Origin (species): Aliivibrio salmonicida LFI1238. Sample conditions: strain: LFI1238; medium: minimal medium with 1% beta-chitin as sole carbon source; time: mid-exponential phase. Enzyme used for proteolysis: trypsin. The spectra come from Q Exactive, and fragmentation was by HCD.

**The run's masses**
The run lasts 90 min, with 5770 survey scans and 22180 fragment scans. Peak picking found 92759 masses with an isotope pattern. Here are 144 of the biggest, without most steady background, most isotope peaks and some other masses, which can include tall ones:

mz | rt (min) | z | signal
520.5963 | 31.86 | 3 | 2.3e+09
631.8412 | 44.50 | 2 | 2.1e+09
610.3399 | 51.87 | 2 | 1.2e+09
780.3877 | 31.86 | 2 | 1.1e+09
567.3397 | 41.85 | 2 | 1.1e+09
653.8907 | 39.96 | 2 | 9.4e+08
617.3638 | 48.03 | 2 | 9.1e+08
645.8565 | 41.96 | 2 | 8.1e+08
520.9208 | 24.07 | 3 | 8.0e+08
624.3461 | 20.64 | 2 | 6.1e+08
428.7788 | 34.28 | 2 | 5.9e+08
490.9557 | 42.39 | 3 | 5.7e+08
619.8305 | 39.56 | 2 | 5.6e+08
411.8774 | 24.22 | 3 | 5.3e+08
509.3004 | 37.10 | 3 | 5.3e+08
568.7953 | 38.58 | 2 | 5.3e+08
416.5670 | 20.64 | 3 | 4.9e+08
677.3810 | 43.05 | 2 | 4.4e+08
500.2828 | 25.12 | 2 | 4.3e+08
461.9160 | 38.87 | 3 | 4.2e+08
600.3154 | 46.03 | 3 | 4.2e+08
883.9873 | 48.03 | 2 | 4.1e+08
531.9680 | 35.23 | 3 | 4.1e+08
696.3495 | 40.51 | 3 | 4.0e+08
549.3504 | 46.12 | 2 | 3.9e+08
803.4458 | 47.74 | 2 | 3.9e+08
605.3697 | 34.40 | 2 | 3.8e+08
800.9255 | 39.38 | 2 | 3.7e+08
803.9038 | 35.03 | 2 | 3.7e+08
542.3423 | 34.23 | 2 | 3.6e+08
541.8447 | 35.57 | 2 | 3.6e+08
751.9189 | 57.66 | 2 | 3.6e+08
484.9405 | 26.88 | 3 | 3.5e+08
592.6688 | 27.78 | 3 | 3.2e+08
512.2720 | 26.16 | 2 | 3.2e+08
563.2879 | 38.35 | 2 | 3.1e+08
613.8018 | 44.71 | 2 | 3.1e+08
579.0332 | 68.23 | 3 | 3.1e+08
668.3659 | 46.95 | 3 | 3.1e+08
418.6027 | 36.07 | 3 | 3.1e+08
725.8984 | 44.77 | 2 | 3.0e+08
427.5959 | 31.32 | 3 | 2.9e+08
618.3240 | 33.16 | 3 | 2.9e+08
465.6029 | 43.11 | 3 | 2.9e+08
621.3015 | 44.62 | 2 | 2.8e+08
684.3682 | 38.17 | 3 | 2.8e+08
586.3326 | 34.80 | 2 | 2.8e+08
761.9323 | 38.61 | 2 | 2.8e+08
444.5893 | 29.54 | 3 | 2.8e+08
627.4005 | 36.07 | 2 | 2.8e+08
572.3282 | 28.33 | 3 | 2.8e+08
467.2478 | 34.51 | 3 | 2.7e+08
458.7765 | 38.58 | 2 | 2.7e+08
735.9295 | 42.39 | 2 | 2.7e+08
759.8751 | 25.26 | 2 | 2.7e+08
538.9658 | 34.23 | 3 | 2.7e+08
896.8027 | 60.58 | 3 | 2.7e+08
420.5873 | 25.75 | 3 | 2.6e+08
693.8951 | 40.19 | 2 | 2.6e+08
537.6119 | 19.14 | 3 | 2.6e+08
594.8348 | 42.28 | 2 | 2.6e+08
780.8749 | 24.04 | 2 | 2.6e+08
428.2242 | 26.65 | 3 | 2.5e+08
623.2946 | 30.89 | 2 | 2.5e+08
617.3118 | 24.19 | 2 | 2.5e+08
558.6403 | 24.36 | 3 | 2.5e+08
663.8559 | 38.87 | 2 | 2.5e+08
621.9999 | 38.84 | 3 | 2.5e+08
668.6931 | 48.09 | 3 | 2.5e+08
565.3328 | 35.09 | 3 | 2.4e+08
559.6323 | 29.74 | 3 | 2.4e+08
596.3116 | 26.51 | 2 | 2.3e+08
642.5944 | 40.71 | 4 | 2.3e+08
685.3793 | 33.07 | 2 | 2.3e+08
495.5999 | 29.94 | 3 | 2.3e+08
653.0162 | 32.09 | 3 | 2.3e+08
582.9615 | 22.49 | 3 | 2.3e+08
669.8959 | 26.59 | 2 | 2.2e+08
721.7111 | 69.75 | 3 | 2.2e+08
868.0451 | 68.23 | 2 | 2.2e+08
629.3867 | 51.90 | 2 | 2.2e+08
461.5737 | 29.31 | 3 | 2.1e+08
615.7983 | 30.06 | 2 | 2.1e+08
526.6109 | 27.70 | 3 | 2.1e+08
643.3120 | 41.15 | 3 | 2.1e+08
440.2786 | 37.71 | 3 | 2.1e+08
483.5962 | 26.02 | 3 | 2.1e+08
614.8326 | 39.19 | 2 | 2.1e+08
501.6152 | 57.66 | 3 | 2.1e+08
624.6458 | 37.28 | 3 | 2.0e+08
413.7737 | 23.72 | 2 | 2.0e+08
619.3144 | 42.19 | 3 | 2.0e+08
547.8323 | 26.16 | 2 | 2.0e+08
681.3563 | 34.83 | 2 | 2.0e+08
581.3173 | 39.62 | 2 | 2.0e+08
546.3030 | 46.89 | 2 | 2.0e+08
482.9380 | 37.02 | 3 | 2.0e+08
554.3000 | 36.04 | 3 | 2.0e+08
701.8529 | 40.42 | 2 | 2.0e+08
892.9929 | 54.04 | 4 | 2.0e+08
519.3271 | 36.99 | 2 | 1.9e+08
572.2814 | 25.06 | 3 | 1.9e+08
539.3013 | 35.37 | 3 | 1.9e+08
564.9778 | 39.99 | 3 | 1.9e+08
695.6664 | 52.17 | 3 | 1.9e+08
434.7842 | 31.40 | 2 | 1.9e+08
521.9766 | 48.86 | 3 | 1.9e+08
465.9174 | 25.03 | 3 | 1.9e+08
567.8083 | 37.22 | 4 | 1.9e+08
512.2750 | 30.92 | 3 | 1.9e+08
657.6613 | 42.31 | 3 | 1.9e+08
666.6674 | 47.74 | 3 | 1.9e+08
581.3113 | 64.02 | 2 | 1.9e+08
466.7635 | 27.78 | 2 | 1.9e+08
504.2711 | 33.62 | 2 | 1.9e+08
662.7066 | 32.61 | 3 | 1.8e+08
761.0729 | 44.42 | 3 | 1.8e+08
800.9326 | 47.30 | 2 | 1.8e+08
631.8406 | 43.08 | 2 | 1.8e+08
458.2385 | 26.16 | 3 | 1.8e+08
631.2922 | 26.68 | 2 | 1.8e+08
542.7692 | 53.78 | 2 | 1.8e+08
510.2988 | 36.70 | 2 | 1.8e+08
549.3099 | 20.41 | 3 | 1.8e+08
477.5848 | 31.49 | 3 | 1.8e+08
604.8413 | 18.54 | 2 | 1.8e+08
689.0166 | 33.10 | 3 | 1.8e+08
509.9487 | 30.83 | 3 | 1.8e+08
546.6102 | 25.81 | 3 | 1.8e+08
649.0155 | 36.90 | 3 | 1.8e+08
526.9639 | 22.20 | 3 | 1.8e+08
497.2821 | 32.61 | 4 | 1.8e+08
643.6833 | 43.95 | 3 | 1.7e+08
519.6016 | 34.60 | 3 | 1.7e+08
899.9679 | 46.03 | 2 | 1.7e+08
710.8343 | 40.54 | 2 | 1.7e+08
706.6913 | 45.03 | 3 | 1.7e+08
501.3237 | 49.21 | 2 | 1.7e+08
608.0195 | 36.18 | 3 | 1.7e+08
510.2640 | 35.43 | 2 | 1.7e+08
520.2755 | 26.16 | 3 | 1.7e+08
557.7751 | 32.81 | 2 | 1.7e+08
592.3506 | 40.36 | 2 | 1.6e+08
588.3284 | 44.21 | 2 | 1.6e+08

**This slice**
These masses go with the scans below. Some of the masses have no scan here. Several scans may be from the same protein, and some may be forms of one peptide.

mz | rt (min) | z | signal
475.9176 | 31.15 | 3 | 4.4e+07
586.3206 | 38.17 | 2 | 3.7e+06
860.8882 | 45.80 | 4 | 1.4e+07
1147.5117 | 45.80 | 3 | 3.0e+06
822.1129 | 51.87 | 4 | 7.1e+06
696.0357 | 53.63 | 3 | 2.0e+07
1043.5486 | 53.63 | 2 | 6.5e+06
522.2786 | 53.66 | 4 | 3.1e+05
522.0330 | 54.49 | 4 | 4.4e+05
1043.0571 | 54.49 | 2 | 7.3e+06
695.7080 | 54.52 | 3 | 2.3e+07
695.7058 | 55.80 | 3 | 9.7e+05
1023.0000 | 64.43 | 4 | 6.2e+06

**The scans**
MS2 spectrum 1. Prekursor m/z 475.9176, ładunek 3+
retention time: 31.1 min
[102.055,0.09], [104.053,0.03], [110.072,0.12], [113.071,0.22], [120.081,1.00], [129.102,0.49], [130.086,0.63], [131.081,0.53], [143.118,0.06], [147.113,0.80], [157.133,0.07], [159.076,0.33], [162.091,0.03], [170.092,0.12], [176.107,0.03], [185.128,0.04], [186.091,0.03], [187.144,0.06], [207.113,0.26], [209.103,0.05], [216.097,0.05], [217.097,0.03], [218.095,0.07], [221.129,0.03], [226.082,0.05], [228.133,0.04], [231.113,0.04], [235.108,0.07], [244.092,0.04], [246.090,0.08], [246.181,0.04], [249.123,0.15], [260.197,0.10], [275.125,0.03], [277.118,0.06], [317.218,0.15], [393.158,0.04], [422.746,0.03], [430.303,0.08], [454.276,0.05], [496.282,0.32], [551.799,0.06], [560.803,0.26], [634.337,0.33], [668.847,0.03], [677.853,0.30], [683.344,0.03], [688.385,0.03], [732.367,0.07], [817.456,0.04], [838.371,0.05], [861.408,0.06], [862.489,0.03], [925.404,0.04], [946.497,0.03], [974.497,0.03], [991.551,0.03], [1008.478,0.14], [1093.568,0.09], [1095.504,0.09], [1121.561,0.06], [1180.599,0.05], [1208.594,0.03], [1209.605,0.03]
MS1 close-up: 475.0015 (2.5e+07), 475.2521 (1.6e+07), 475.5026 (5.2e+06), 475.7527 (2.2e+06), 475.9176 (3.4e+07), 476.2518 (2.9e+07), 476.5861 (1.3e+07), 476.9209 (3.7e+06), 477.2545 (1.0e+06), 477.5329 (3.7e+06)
Top hit: ASFEFREELGIK
Probability: 0.99
Assignments:
y1: 147.113
y2: 260.197
y3: 317.218
y4: 430.303
y6: 688.385
y7++: 422.746
y8: 991.551
y8++: 496.282
y9++: 560.803
y10++: 634.337
y11++: 677.853
b2: 159.076
y1-H2O: 129.102
y1-NH3: 130.086
y9-H2O++: 551.799
y11-H2O++: 668.847
a2: 131.081
int(SF-CO): 207.113
int(SF-H2O): 217.097
int(SF): 235.108
int(FE-CO): 249.123
int(FE): 277.118
immonium E: 102.055
immonium F: 120.081

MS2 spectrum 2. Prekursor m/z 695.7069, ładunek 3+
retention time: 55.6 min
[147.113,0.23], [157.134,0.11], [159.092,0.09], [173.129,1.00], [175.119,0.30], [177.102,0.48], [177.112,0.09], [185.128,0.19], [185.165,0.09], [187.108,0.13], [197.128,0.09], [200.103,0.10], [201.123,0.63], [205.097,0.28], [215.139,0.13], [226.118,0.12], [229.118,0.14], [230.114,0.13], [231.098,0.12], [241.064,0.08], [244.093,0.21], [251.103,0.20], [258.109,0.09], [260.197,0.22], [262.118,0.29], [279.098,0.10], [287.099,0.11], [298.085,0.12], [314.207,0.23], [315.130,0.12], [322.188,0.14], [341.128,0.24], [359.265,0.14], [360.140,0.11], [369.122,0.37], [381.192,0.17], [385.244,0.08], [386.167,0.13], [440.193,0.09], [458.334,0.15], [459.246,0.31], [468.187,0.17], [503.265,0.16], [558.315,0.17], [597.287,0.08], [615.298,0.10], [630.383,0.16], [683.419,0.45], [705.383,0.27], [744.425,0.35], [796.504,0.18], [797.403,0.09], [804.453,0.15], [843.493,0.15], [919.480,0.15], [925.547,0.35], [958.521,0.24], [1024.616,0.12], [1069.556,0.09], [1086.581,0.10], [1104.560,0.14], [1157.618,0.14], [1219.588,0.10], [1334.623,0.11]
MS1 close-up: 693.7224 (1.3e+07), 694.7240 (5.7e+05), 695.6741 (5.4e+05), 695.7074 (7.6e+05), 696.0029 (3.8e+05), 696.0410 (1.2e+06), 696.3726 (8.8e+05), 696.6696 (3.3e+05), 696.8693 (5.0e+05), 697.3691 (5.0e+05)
Top hit: SILAATEELAQDVNGDVVIK
Probability: 0.99
Assignments:
y1: 147.113
y2: 260.197
y3: 359.265
y4: 458.334
y6: 630.383
y7: 744.425
y8: 843.493
y9: 958.521
y10: 1086.581
y11: 1157.618
b2: 201.123
b3: 314.207
b4: 385.244
y10-NH3: 1069.556
b8-H2O: 797.403
a2: 173.129
int(NGD): 287.099
int(AQD): 315.130
int(TEE): 360.140
int(DVNG): 386.167

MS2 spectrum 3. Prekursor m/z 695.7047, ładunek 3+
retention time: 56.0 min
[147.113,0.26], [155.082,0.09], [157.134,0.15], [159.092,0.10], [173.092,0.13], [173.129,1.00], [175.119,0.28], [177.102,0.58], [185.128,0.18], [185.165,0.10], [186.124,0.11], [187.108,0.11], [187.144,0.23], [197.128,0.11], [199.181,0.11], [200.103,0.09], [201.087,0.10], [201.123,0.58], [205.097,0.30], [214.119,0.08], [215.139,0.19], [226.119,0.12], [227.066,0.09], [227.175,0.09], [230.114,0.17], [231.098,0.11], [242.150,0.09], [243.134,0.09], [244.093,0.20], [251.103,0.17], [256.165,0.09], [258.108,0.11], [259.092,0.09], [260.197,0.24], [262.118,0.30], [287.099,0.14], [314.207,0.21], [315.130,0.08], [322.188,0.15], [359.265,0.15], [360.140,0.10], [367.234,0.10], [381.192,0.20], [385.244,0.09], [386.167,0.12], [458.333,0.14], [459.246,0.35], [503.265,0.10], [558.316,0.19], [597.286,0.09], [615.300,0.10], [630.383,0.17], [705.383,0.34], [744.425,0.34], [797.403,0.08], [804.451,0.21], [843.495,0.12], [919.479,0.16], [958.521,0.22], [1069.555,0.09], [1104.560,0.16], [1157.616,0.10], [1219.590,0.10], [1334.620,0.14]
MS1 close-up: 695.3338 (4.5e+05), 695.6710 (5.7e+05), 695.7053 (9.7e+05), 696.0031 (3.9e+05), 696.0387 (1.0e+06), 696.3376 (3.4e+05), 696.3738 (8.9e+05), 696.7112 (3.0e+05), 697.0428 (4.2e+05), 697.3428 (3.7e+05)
Same precursor as scan 2 and at about the same time. Shared peaks include that scan's y2, y3, y4, y6, y7, y8, y9 and y11.
Top hit: SILAATEELAQDVNGDVVIK
Probability: 0.99
Assignments:
y1: 147.113
y2: 260.197
y3: 359.265
y4: 458.333
y6: 630.383
y7: 744.425
y8: 843.495
y9: 958.521
y11: 1157.616
b2: 201.123
b3: 314.207
b4: 385.244
y10-NH3: 1069.555
b4-H2O: 367.234
b8-H2O: 797.403
a2: 173.129
int(LAA): 256.165
int(NGD): 287.099
int(AQD): 315.130
int(TEE): 360.140
int(DVNG): 386.167

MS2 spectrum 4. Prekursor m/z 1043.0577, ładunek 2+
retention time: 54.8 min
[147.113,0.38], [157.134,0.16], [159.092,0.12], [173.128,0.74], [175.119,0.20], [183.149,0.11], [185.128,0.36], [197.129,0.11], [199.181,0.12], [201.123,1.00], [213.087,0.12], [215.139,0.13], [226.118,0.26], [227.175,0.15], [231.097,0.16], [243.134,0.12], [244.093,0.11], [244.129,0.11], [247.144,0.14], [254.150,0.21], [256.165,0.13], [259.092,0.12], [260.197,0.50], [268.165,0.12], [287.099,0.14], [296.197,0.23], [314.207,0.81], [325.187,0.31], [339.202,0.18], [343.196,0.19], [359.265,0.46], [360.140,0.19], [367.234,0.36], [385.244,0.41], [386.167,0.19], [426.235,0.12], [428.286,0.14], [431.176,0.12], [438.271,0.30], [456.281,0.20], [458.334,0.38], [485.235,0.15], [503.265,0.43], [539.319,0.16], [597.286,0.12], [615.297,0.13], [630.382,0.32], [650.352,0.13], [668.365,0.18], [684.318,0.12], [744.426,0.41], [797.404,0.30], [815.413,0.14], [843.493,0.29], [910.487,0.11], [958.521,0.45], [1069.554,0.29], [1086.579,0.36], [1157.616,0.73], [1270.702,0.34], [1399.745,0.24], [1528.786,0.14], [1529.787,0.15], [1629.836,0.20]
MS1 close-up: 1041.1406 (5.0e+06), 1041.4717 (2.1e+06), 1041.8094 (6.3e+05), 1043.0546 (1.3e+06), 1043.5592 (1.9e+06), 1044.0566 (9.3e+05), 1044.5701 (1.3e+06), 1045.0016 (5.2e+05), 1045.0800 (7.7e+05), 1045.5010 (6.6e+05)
Same neutral mass as scan 2, at another charge. Shared peaks include that scan's y3, y4, y6, y7, y8, y9, y10 and y11.
Top hit: SILAATEELAQDVNGDVVIK
Probability: 0.99
Assignments:
y1: 147.113
y2: 260.197
y3: 359.265
y4: 458.334
y6: 630.382
y7: 744.426
y8: 843.493
y9: 958.521
y10: 1086.579
y11: 1157.616
y12: 1270.702
y13: 1399.745
y14: 1528.786
y15: 1629.836
b2: 201.123
b3: 314.207
b4: 385.244
b5: 456.281
b8: 815.413
y10-NH3: 1069.554
b3-H2O: 296.197
b4-H2O: 367.234
b5-H2O: 438.271
b6-H2O: 539.319
b7-H2O: 668.365
b8-H2O: 797.404
b9-H2O: 910.487
a2: 173.128
a5: 428.286
int(LA-CO): 157.134
int(LA): 185.128
int(IL-CO): 199.181
int(TE-H2O): 213.087
int(EL-CO): 215.139
int(AAT-H2O): 226.118
int(IL): 227.175
int(TE): 231.097
int(EL): 243.134
int(QD): 244.093
int(AAT): 244.129
int(LAA): 256.165
int(EE): 259.092
int(NGD): 287.099
int(TEE): 360.140
int(DVNG): 386.167
int(ATEE): 431.176
y14 M+1: 1529.787

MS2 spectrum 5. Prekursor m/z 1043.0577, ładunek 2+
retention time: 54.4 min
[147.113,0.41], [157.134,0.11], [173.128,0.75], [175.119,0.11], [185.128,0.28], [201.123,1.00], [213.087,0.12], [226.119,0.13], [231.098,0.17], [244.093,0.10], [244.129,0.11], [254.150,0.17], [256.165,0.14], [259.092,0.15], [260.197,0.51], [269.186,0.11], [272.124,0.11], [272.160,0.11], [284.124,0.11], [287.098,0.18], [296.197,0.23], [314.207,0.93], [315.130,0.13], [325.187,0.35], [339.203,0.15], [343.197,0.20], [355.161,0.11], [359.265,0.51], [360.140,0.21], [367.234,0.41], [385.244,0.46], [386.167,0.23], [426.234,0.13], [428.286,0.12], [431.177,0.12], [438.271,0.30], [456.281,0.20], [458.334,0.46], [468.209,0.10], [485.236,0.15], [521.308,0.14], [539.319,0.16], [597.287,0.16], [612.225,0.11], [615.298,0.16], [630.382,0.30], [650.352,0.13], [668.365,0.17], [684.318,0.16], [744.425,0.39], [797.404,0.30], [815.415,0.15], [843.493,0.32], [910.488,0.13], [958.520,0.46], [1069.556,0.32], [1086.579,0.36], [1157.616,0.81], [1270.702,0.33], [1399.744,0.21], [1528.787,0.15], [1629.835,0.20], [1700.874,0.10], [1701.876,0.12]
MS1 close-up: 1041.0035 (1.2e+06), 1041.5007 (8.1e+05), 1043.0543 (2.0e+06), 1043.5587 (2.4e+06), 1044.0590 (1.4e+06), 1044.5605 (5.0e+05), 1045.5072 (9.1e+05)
Same precursor as scan 4 and at about the same time. The peaks in common include that scan's y8, y9, y10, y11, y12, y13, y14 and y15.
Top hit: SILAATEELAQDVNGDVVIK
Probability: 0.99
Assignments:
y1: 147.113
y2: 260.197
y3: 359.265
y4: 458.334
y6: 630.382
y7: 744.425
y8: 843.493
y9: 958.520
y10: 1086.579
y11: 1157.616
y12: 1270.702
y13: 1399.744
y14: 1528.787
y15: 1629.835
y16: 1700.874
b2: 201.123
b3: 314.207
b4: 385.244
b5: 456.281
b8: 815.415
y10-NH3: 1069.556
b3-H2O: 296.197
b4-H2O: 367.234
b5-H2O: 438.271
b6-H2O: 539.319
b7-H2O: 668.365
b8-H2O: 797.404
b9-H2O: 910.488
a2: 173.128
a5: 428.286
int(LA-CO): 157.134
int(LA): 185.128
int(TE-H2O): 213.087
int(AAT-H2O): 226.119
int(TE): 231.098
int(QD): 244.093
int(AAT): 244.129
int(LAA): 256.165
int(EE): 259.092
int(GDV): 272.124
int(NGD): 287.098
int(AQD): 315.130
int(TEE): 360.140
int(DVNG): 386.167
int(ATEE): 431.177
y16 M+1: 1701.876

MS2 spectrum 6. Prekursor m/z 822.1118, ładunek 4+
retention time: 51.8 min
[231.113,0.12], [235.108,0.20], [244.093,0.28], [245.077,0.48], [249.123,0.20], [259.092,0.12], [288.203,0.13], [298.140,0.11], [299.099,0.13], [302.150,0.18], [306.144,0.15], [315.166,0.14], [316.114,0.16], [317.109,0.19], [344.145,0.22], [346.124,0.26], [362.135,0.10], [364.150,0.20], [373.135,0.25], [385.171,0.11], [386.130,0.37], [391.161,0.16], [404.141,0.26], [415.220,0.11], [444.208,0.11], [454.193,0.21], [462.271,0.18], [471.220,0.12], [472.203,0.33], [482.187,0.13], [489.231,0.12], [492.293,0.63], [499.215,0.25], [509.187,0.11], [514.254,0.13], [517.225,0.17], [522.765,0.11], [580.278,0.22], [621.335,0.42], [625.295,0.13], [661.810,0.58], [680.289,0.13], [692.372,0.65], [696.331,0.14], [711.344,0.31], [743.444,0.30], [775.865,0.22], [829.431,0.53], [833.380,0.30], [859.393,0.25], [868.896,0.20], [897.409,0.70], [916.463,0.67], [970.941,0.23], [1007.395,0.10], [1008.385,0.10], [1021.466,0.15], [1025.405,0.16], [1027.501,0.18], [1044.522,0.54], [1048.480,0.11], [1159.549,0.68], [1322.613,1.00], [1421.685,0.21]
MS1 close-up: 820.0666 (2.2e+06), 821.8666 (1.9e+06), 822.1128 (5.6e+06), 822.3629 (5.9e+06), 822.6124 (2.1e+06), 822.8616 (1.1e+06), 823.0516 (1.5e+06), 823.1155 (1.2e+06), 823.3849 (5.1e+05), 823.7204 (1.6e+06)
Top hit: SDNSLYSEEFATFGADEVYDQSHAEGFIR at M+1
Probability: 0.99
Assignments:
y2: 288.203
y4: 492.293
y5: 621.335
y6: 692.372
y7: 829.431
y7++: 415.220
y8: 916.463
y9: 1044.522
y9++: 522.765
y10: 1159.549
y10++: 580.278
y11: 1322.613
y11++: 661.810
y12: 1421.685
y12++: 711.344
y13++: 775.865
y14++: 833.380
y15++: 868.896
y16++: 897.409
y17++: 970.941
y18++: 1021.466
b3: 317.109
b4: 404.141
b5: 517.225
b6: 680.289
b9: 1025.405
y9-NH3: 1027.501
y9-NH3++: 514.254
y19-NH3++: 1048.480
b3-H2O: 299.099
b4-H2O: 386.130
b5-H2O: 499.215
b9-H2O: 1007.395
b9-NH3: 1008.385
a5: 489.231
int(TF-H2O): 231.113
int(DQ): 244.093
int(DE): 245.077
int(TF): 249.123
int(EE): 259.092
int(TFG): 306.144
int(NSL): 315.166
int(ADE): 316.114
int(DEV): 344.145
int(SEE): 346.124
int(GADE): 373.135
int(FGAD): 391.161
int(YSEE): 509.187

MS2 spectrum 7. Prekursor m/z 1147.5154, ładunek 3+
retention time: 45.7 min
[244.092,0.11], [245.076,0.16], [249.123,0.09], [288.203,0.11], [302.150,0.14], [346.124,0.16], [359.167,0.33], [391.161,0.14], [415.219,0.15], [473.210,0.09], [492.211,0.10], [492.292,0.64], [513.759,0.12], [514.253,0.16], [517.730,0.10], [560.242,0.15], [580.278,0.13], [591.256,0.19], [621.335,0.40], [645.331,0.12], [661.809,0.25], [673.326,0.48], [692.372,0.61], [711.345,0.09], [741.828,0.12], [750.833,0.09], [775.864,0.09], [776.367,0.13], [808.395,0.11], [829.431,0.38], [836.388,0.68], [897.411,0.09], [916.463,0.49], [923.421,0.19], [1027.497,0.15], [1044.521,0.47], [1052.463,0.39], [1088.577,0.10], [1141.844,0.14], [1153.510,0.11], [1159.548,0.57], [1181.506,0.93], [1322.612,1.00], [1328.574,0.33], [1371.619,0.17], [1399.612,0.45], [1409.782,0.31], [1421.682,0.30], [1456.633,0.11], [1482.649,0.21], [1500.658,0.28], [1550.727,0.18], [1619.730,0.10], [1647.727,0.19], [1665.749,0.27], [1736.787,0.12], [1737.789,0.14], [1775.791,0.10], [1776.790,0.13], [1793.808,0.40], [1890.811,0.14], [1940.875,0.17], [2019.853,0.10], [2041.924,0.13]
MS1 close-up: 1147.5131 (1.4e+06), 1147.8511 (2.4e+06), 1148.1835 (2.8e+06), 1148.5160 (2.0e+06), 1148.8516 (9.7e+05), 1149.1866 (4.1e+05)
Top hit: RSDNSLYSEEFATFGADEVYDQSHAEGFIR
Probability: 0.99
Assignments:
y2: 288.203
y4: 492.292
y5: 621.335
y6: 692.372
y7: 829.431
y7++: 415.219
y8: 916.463
y9: 1044.521
y10: 1159.548
y10++: 580.278
y11: 1322.612
y11++: 661.809
y12: 1421.682
y12++: 711.345
y13: 1550.727
y13++: 775.864
y14: 1665.749
y15: 1736.787
y16: 1793.808
y16++: 897.411
y17: 1940.875
y18: 2041.924
b3: 359.167
b4: 473.210
b5: 560.242
b6: 673.326
b7: 836.388
b8: 923.421
b9: 1052.463
b10: 1181.506
b10++: 591.256
b11: 1328.574
b12: 1399.612
b13: 1500.658
b13++: 750.833
b14: 1647.727
b16: 1775.791
b17: 1890.811
b18: 2019.853
y9-NH3: 1027.497
y9-H2O++: 513.759
y9-NH3++: 514.253
y16-NH3: 1776.790
b9-H2O++: 517.730
b13-H2O: 1482.649
b13-H2O++: 741.828
a6: 645.331
a7: 808.395
a10: 1153.510
a12: 1371.619
a14: 1619.730
precursor-NH3+++: 1141.844
int(DQ): 244.092
int(DE): 245.076
int(TF): 249.123
int(SEE): 346.124
int(FGAD): 391.161
y13++ M+1: 776.367
y15 M+1: 1737.789

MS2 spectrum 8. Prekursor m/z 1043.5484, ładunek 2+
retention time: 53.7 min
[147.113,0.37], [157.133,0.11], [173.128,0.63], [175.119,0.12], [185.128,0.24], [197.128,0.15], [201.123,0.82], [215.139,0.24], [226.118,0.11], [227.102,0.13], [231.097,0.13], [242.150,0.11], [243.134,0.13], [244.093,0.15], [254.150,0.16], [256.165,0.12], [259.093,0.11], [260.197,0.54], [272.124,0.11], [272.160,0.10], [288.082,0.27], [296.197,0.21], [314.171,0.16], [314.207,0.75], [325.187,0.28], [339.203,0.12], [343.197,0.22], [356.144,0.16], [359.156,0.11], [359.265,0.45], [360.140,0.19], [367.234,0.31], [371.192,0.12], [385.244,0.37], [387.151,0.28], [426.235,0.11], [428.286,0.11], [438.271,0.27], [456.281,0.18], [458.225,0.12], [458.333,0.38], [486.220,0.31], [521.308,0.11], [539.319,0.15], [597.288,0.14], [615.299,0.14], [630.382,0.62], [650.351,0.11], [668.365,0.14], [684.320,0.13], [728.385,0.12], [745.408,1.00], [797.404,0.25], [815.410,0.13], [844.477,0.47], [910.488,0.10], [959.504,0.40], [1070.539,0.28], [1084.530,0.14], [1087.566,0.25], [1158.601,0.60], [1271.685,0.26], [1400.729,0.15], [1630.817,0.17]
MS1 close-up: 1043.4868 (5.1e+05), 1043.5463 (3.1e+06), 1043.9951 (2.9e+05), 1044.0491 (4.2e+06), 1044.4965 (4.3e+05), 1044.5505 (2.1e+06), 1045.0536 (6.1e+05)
Relative to scan 4, the neutral mass is about 0.98 Da heavier. The peaks in common include that scan's b4, b5, b8, y1, y2, y3, y4 and y6. Moved by the same mass: that scan's y7 to 745.408, y8 to 844.477, y9 to 959.504, y10 to 1087.566, y11 to 1158.601.
Top hit: SILAATEELAQDVN(+0.98)GDVVIK
Probability: 0.99
Assignments:
y1: 147.113
y2: 260.197
y3: 359.265
y4: 458.333
y6: 630.382
y7: 745.408
y8: 844.477
y9: 959.504
y10: 1087.566
y11: 1158.601
y12: 1271.685
y13: 1400.729
y15: 1630.817
b2: 201.123
b3: 314.207
b4: 385.244
b5: 456.281
b8: 815.410
y7-NH3: 728.385
y10-NH3: 1070.539
b3-H2O: 296.197
b4-H2O: 367.234
b5-H2O: 438.271
b6-H2O: 539.319
b7-H2O: 668.365
b8-H2O: 797.404
b9-H2O: 910.488
a2: 173.128
a5: 428.286
int(LA-CO): 157.133
int(LA): 185.128
int(EL-CO): 215.139
int(TE): 231.097
int(EL): 243.134
int(QD): 244.093
int(LAA): 256.165
int(EE): 259.093
int(VN(+0.98)G): 272.124
int(N(+0.98)GD): 288.082
int(ELA): 314.171
int(TEE): 360.140
int(GDVV): 371.192
int(DVN(+0.98)G): 387.151

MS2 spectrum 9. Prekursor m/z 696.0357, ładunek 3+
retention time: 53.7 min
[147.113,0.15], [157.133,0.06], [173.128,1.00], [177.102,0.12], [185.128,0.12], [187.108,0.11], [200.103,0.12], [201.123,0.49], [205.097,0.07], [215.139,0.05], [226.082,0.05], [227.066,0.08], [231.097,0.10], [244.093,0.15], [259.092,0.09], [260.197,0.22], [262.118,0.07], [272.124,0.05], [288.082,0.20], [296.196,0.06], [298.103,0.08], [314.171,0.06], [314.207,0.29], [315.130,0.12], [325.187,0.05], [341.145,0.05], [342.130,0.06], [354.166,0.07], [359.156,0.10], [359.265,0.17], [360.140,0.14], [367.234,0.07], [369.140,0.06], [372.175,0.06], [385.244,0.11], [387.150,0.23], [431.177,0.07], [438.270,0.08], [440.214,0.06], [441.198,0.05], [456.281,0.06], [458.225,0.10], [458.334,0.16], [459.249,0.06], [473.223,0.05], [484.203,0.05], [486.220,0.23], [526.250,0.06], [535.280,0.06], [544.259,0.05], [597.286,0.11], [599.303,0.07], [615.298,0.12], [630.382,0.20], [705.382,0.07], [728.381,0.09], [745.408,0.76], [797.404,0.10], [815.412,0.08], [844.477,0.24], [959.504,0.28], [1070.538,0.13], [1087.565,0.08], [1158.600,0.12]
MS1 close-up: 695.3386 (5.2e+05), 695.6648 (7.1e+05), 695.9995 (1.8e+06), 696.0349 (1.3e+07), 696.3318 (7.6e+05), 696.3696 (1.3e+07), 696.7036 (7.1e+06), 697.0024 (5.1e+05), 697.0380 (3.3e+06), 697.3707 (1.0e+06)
Same neutral mass as scan 8, at another charge and at about the same time. Recurring here: scan 8's y3, y4, y6, y7, y8, y9, y10 and y11.
Top hit: SILAATEELAQDVN(+0.98)GDVVIK
Probability: 0.99
Assignments:
y1: 147.113
y2: 260.197
y3: 359.265
y4: 458.334
y6: 630.382
y7: 745.408
y8: 844.477
y9: 959.504
y10: 1087.565
y11: 1158.600
b2: 201.123
b3: 314.207
b4: 385.244
b5: 456.281
b8: 815.412
y7-NH3: 728.381
y10-NH3: 1070.538
y10-H2O++: 535.280
b3-H2O: 296.196
b4-H2O: 367.234
b5-H2O: 438.270
b8-H2O: 797.404
a2: 173.128
int(LA-CO): 157.133
int(LA): 185.128
int(AQ): 200.103
int(TE): 231.097
int(QD): 244.093
int(EE): 259.092
int(VN(+0.98)G): 272.124
int(N(+0.98)GD): 288.082
int(ELA): 314.171
int(AQD): 315.130
int(TEE-H2O): 342.130
int(EEL-H2O): 354.166
int(TEE): 360.140
int(EEL): 372.175
int(DVN(+0.98)G): 387.150
int(ATEE): 431.177
int(TEEL): 473.223

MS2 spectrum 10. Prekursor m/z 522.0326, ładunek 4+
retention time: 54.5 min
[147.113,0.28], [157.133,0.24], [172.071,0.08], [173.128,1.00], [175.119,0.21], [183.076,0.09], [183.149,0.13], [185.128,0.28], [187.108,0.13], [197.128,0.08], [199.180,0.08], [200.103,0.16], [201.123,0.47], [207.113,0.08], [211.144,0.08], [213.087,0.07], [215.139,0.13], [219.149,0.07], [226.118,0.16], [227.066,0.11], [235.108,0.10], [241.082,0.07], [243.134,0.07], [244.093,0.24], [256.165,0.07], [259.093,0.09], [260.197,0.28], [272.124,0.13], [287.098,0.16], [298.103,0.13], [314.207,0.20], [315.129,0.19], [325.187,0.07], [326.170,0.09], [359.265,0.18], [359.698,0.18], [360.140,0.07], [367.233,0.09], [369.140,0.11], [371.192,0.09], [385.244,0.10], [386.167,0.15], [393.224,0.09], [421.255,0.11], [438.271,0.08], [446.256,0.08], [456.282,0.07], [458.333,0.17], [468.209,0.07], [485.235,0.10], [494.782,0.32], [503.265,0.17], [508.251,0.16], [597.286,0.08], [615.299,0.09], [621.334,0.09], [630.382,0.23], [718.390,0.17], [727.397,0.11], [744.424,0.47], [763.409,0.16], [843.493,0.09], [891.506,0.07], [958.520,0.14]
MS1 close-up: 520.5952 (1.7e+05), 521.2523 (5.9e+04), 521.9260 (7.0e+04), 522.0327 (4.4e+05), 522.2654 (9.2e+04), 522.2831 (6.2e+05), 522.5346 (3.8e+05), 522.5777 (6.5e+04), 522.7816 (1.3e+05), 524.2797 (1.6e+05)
Same neutral mass as scan 4, in a different charge state and at about the same time. Shared peaks include that scan's y1, y2, y3, y4, y6, y7, y8 and y9.
Top hit: SILAATEELAQDVNGDVVIK
Probability: 0.99
Assignments:
y1: 147.113
y2: 260.197
y3: 359.265
y4: 458.333
y6: 630.382
y7: 744.424
y8: 843.493
y9: 958.520
b2: 201.123
b3: 314.207
b4: 385.244
b5: 456.282
y7-NH3: 727.397
b4-H2O: 367.233
b5-H2O: 438.271
a2: 173.128
int(LAA): 256.165
int(GDV): 272.124
int(NGD): 287.098
int(AQD): 315.129
int(TEE): 360.140
int(GDVV): 371.192
int(DVNG): 386.167

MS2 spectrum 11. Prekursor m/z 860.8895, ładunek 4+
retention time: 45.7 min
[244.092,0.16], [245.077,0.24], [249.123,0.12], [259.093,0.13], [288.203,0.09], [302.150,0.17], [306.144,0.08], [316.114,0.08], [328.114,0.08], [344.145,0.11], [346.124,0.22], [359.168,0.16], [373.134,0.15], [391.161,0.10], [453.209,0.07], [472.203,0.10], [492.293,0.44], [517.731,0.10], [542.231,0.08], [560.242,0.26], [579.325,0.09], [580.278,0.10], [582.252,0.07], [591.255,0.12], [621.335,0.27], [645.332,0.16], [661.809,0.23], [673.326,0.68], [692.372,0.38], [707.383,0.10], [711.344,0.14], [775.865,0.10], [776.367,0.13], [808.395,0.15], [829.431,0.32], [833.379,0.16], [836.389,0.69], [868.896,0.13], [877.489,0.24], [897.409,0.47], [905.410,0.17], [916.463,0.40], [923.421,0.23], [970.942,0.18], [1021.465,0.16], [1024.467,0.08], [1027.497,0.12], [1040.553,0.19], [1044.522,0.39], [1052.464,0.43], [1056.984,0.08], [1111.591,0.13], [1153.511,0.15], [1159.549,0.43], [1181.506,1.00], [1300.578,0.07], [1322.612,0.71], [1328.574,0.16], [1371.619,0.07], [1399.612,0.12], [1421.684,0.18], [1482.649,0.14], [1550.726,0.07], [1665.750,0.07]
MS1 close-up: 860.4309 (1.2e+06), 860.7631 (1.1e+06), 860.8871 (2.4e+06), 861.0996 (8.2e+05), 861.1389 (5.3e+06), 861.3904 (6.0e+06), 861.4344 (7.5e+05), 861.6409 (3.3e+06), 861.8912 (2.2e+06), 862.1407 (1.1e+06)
The same neutral mass as scan 7, at another charge and at about the same time. Recurring here: that scan's y11, y11++, y12, y12++, y13, y13++, y14 and y16++.
Top hit: RSDNSLYSEEFATFGADEVYDQSHAEGFIR
Probability: 0.99
Assignments:
y2: 288.203
y4: 492.293
y5: 621.335
y6: 692.372
y7: 829.431
y8: 916.463
y9: 1044.522
y10: 1159.549
y10++: 580.278
y11: 1322.612
y11++: 661.809
y12: 1421.684
y12++: 711.344
y13: 1550.726
y13++: 775.865
y14: 1665.750
y14++: 833.379
y15++: 868.896
y16++: 897.409
y17++: 970.942
y18++: 1021.465
y19++: 1056.984
b3: 359.168
b5: 560.242
b6: 673.326
b7: 836.389
b8: 923.421
b9: 1052.464
b10: 1181.506
b10++: 591.255
b11: 1328.574
b12: 1399.612
y9-NH3: 1027.497
b5-H2O: 542.231
b8-H2O: 905.410
b8-H2O++: 453.209
b9-H2O++: 517.731
b10-H2O++: 582.252
b13-H2O: 1482.649
a6: 645.332
a7: 808.395
a9: 1024.467
a10: 1153.511
a11: 1300.578
a12: 1371.619
int(DQ): 244.092
int(DE): 245.077
int(TF): 249.123
int(EE): 259.093
int(TFG): 306.144
int(ADE): 316.114
int(SEE-H2O): 328.114
int(DEV): 344.145
int(SEE): 346.124
int(GADE): 373.134
int(FGAD): 391.161
y13++ M+1: 776.367

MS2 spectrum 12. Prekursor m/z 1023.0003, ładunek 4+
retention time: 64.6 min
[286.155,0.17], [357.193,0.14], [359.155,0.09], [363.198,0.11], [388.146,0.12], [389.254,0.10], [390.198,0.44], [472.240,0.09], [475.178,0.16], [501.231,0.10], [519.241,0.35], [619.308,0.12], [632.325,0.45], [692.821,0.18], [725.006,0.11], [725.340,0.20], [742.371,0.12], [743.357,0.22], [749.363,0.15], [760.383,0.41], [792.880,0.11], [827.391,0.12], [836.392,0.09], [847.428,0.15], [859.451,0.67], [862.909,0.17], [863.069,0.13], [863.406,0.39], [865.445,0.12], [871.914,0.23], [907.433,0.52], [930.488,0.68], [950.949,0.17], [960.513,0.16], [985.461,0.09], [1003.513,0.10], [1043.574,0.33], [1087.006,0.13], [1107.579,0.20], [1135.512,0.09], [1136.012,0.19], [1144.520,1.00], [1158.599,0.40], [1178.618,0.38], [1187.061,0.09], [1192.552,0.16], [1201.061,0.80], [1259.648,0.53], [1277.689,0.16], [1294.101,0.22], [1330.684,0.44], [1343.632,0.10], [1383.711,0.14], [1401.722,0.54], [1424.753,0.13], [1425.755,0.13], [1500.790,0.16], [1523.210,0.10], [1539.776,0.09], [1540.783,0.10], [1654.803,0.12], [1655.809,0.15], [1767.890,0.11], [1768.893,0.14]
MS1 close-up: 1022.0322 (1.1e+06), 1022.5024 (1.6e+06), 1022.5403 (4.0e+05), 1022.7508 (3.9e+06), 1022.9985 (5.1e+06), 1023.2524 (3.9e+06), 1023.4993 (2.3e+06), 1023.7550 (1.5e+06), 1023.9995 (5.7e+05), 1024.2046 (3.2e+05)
Top hit: unknown

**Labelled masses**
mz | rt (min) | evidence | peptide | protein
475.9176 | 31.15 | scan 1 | ASFEFREELGIK | argG
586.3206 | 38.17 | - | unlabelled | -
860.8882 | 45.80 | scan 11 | RSDNSLYSEEFATFGADEVYDQSHAEGFIR | argG
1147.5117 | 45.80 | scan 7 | RSDNSLYSEEFATFGADEVYDQSHAEGFIR | argG
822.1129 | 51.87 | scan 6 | SDNSLYSEEFATFGADEVYDQSHAEGFIR at M+1 | argG
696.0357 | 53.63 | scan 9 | SILAATEELAQDVN(+0.98)GDVVIK | argG
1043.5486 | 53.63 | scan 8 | SILAATEELAQDVN(+0.98)GDVVIK | argG
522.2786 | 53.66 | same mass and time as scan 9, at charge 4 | SILAATEELAQDVN(+0.98)GDVVIK | argG
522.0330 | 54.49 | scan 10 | SILAATEELAQDVNGDVVIK | argG
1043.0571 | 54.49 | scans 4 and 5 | SILAATEELAQDVNGDVVIK | argG
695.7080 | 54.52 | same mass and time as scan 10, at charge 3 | SILAATEELAQDVNGDVVIK | argG
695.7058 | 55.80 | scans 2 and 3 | SILAATEELAQDVNGDVVIK | argG
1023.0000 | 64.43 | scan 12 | unlabelled | -

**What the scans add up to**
- Scans 1, 2, 3, 4, 5, 6, 7, 8, 9, 10 and 11: 4 peptides of Argininosuccinate synthase (argG, B6EMN8). These scans cover residues 301-312, 329-348 and 360-389 of its 403 residues.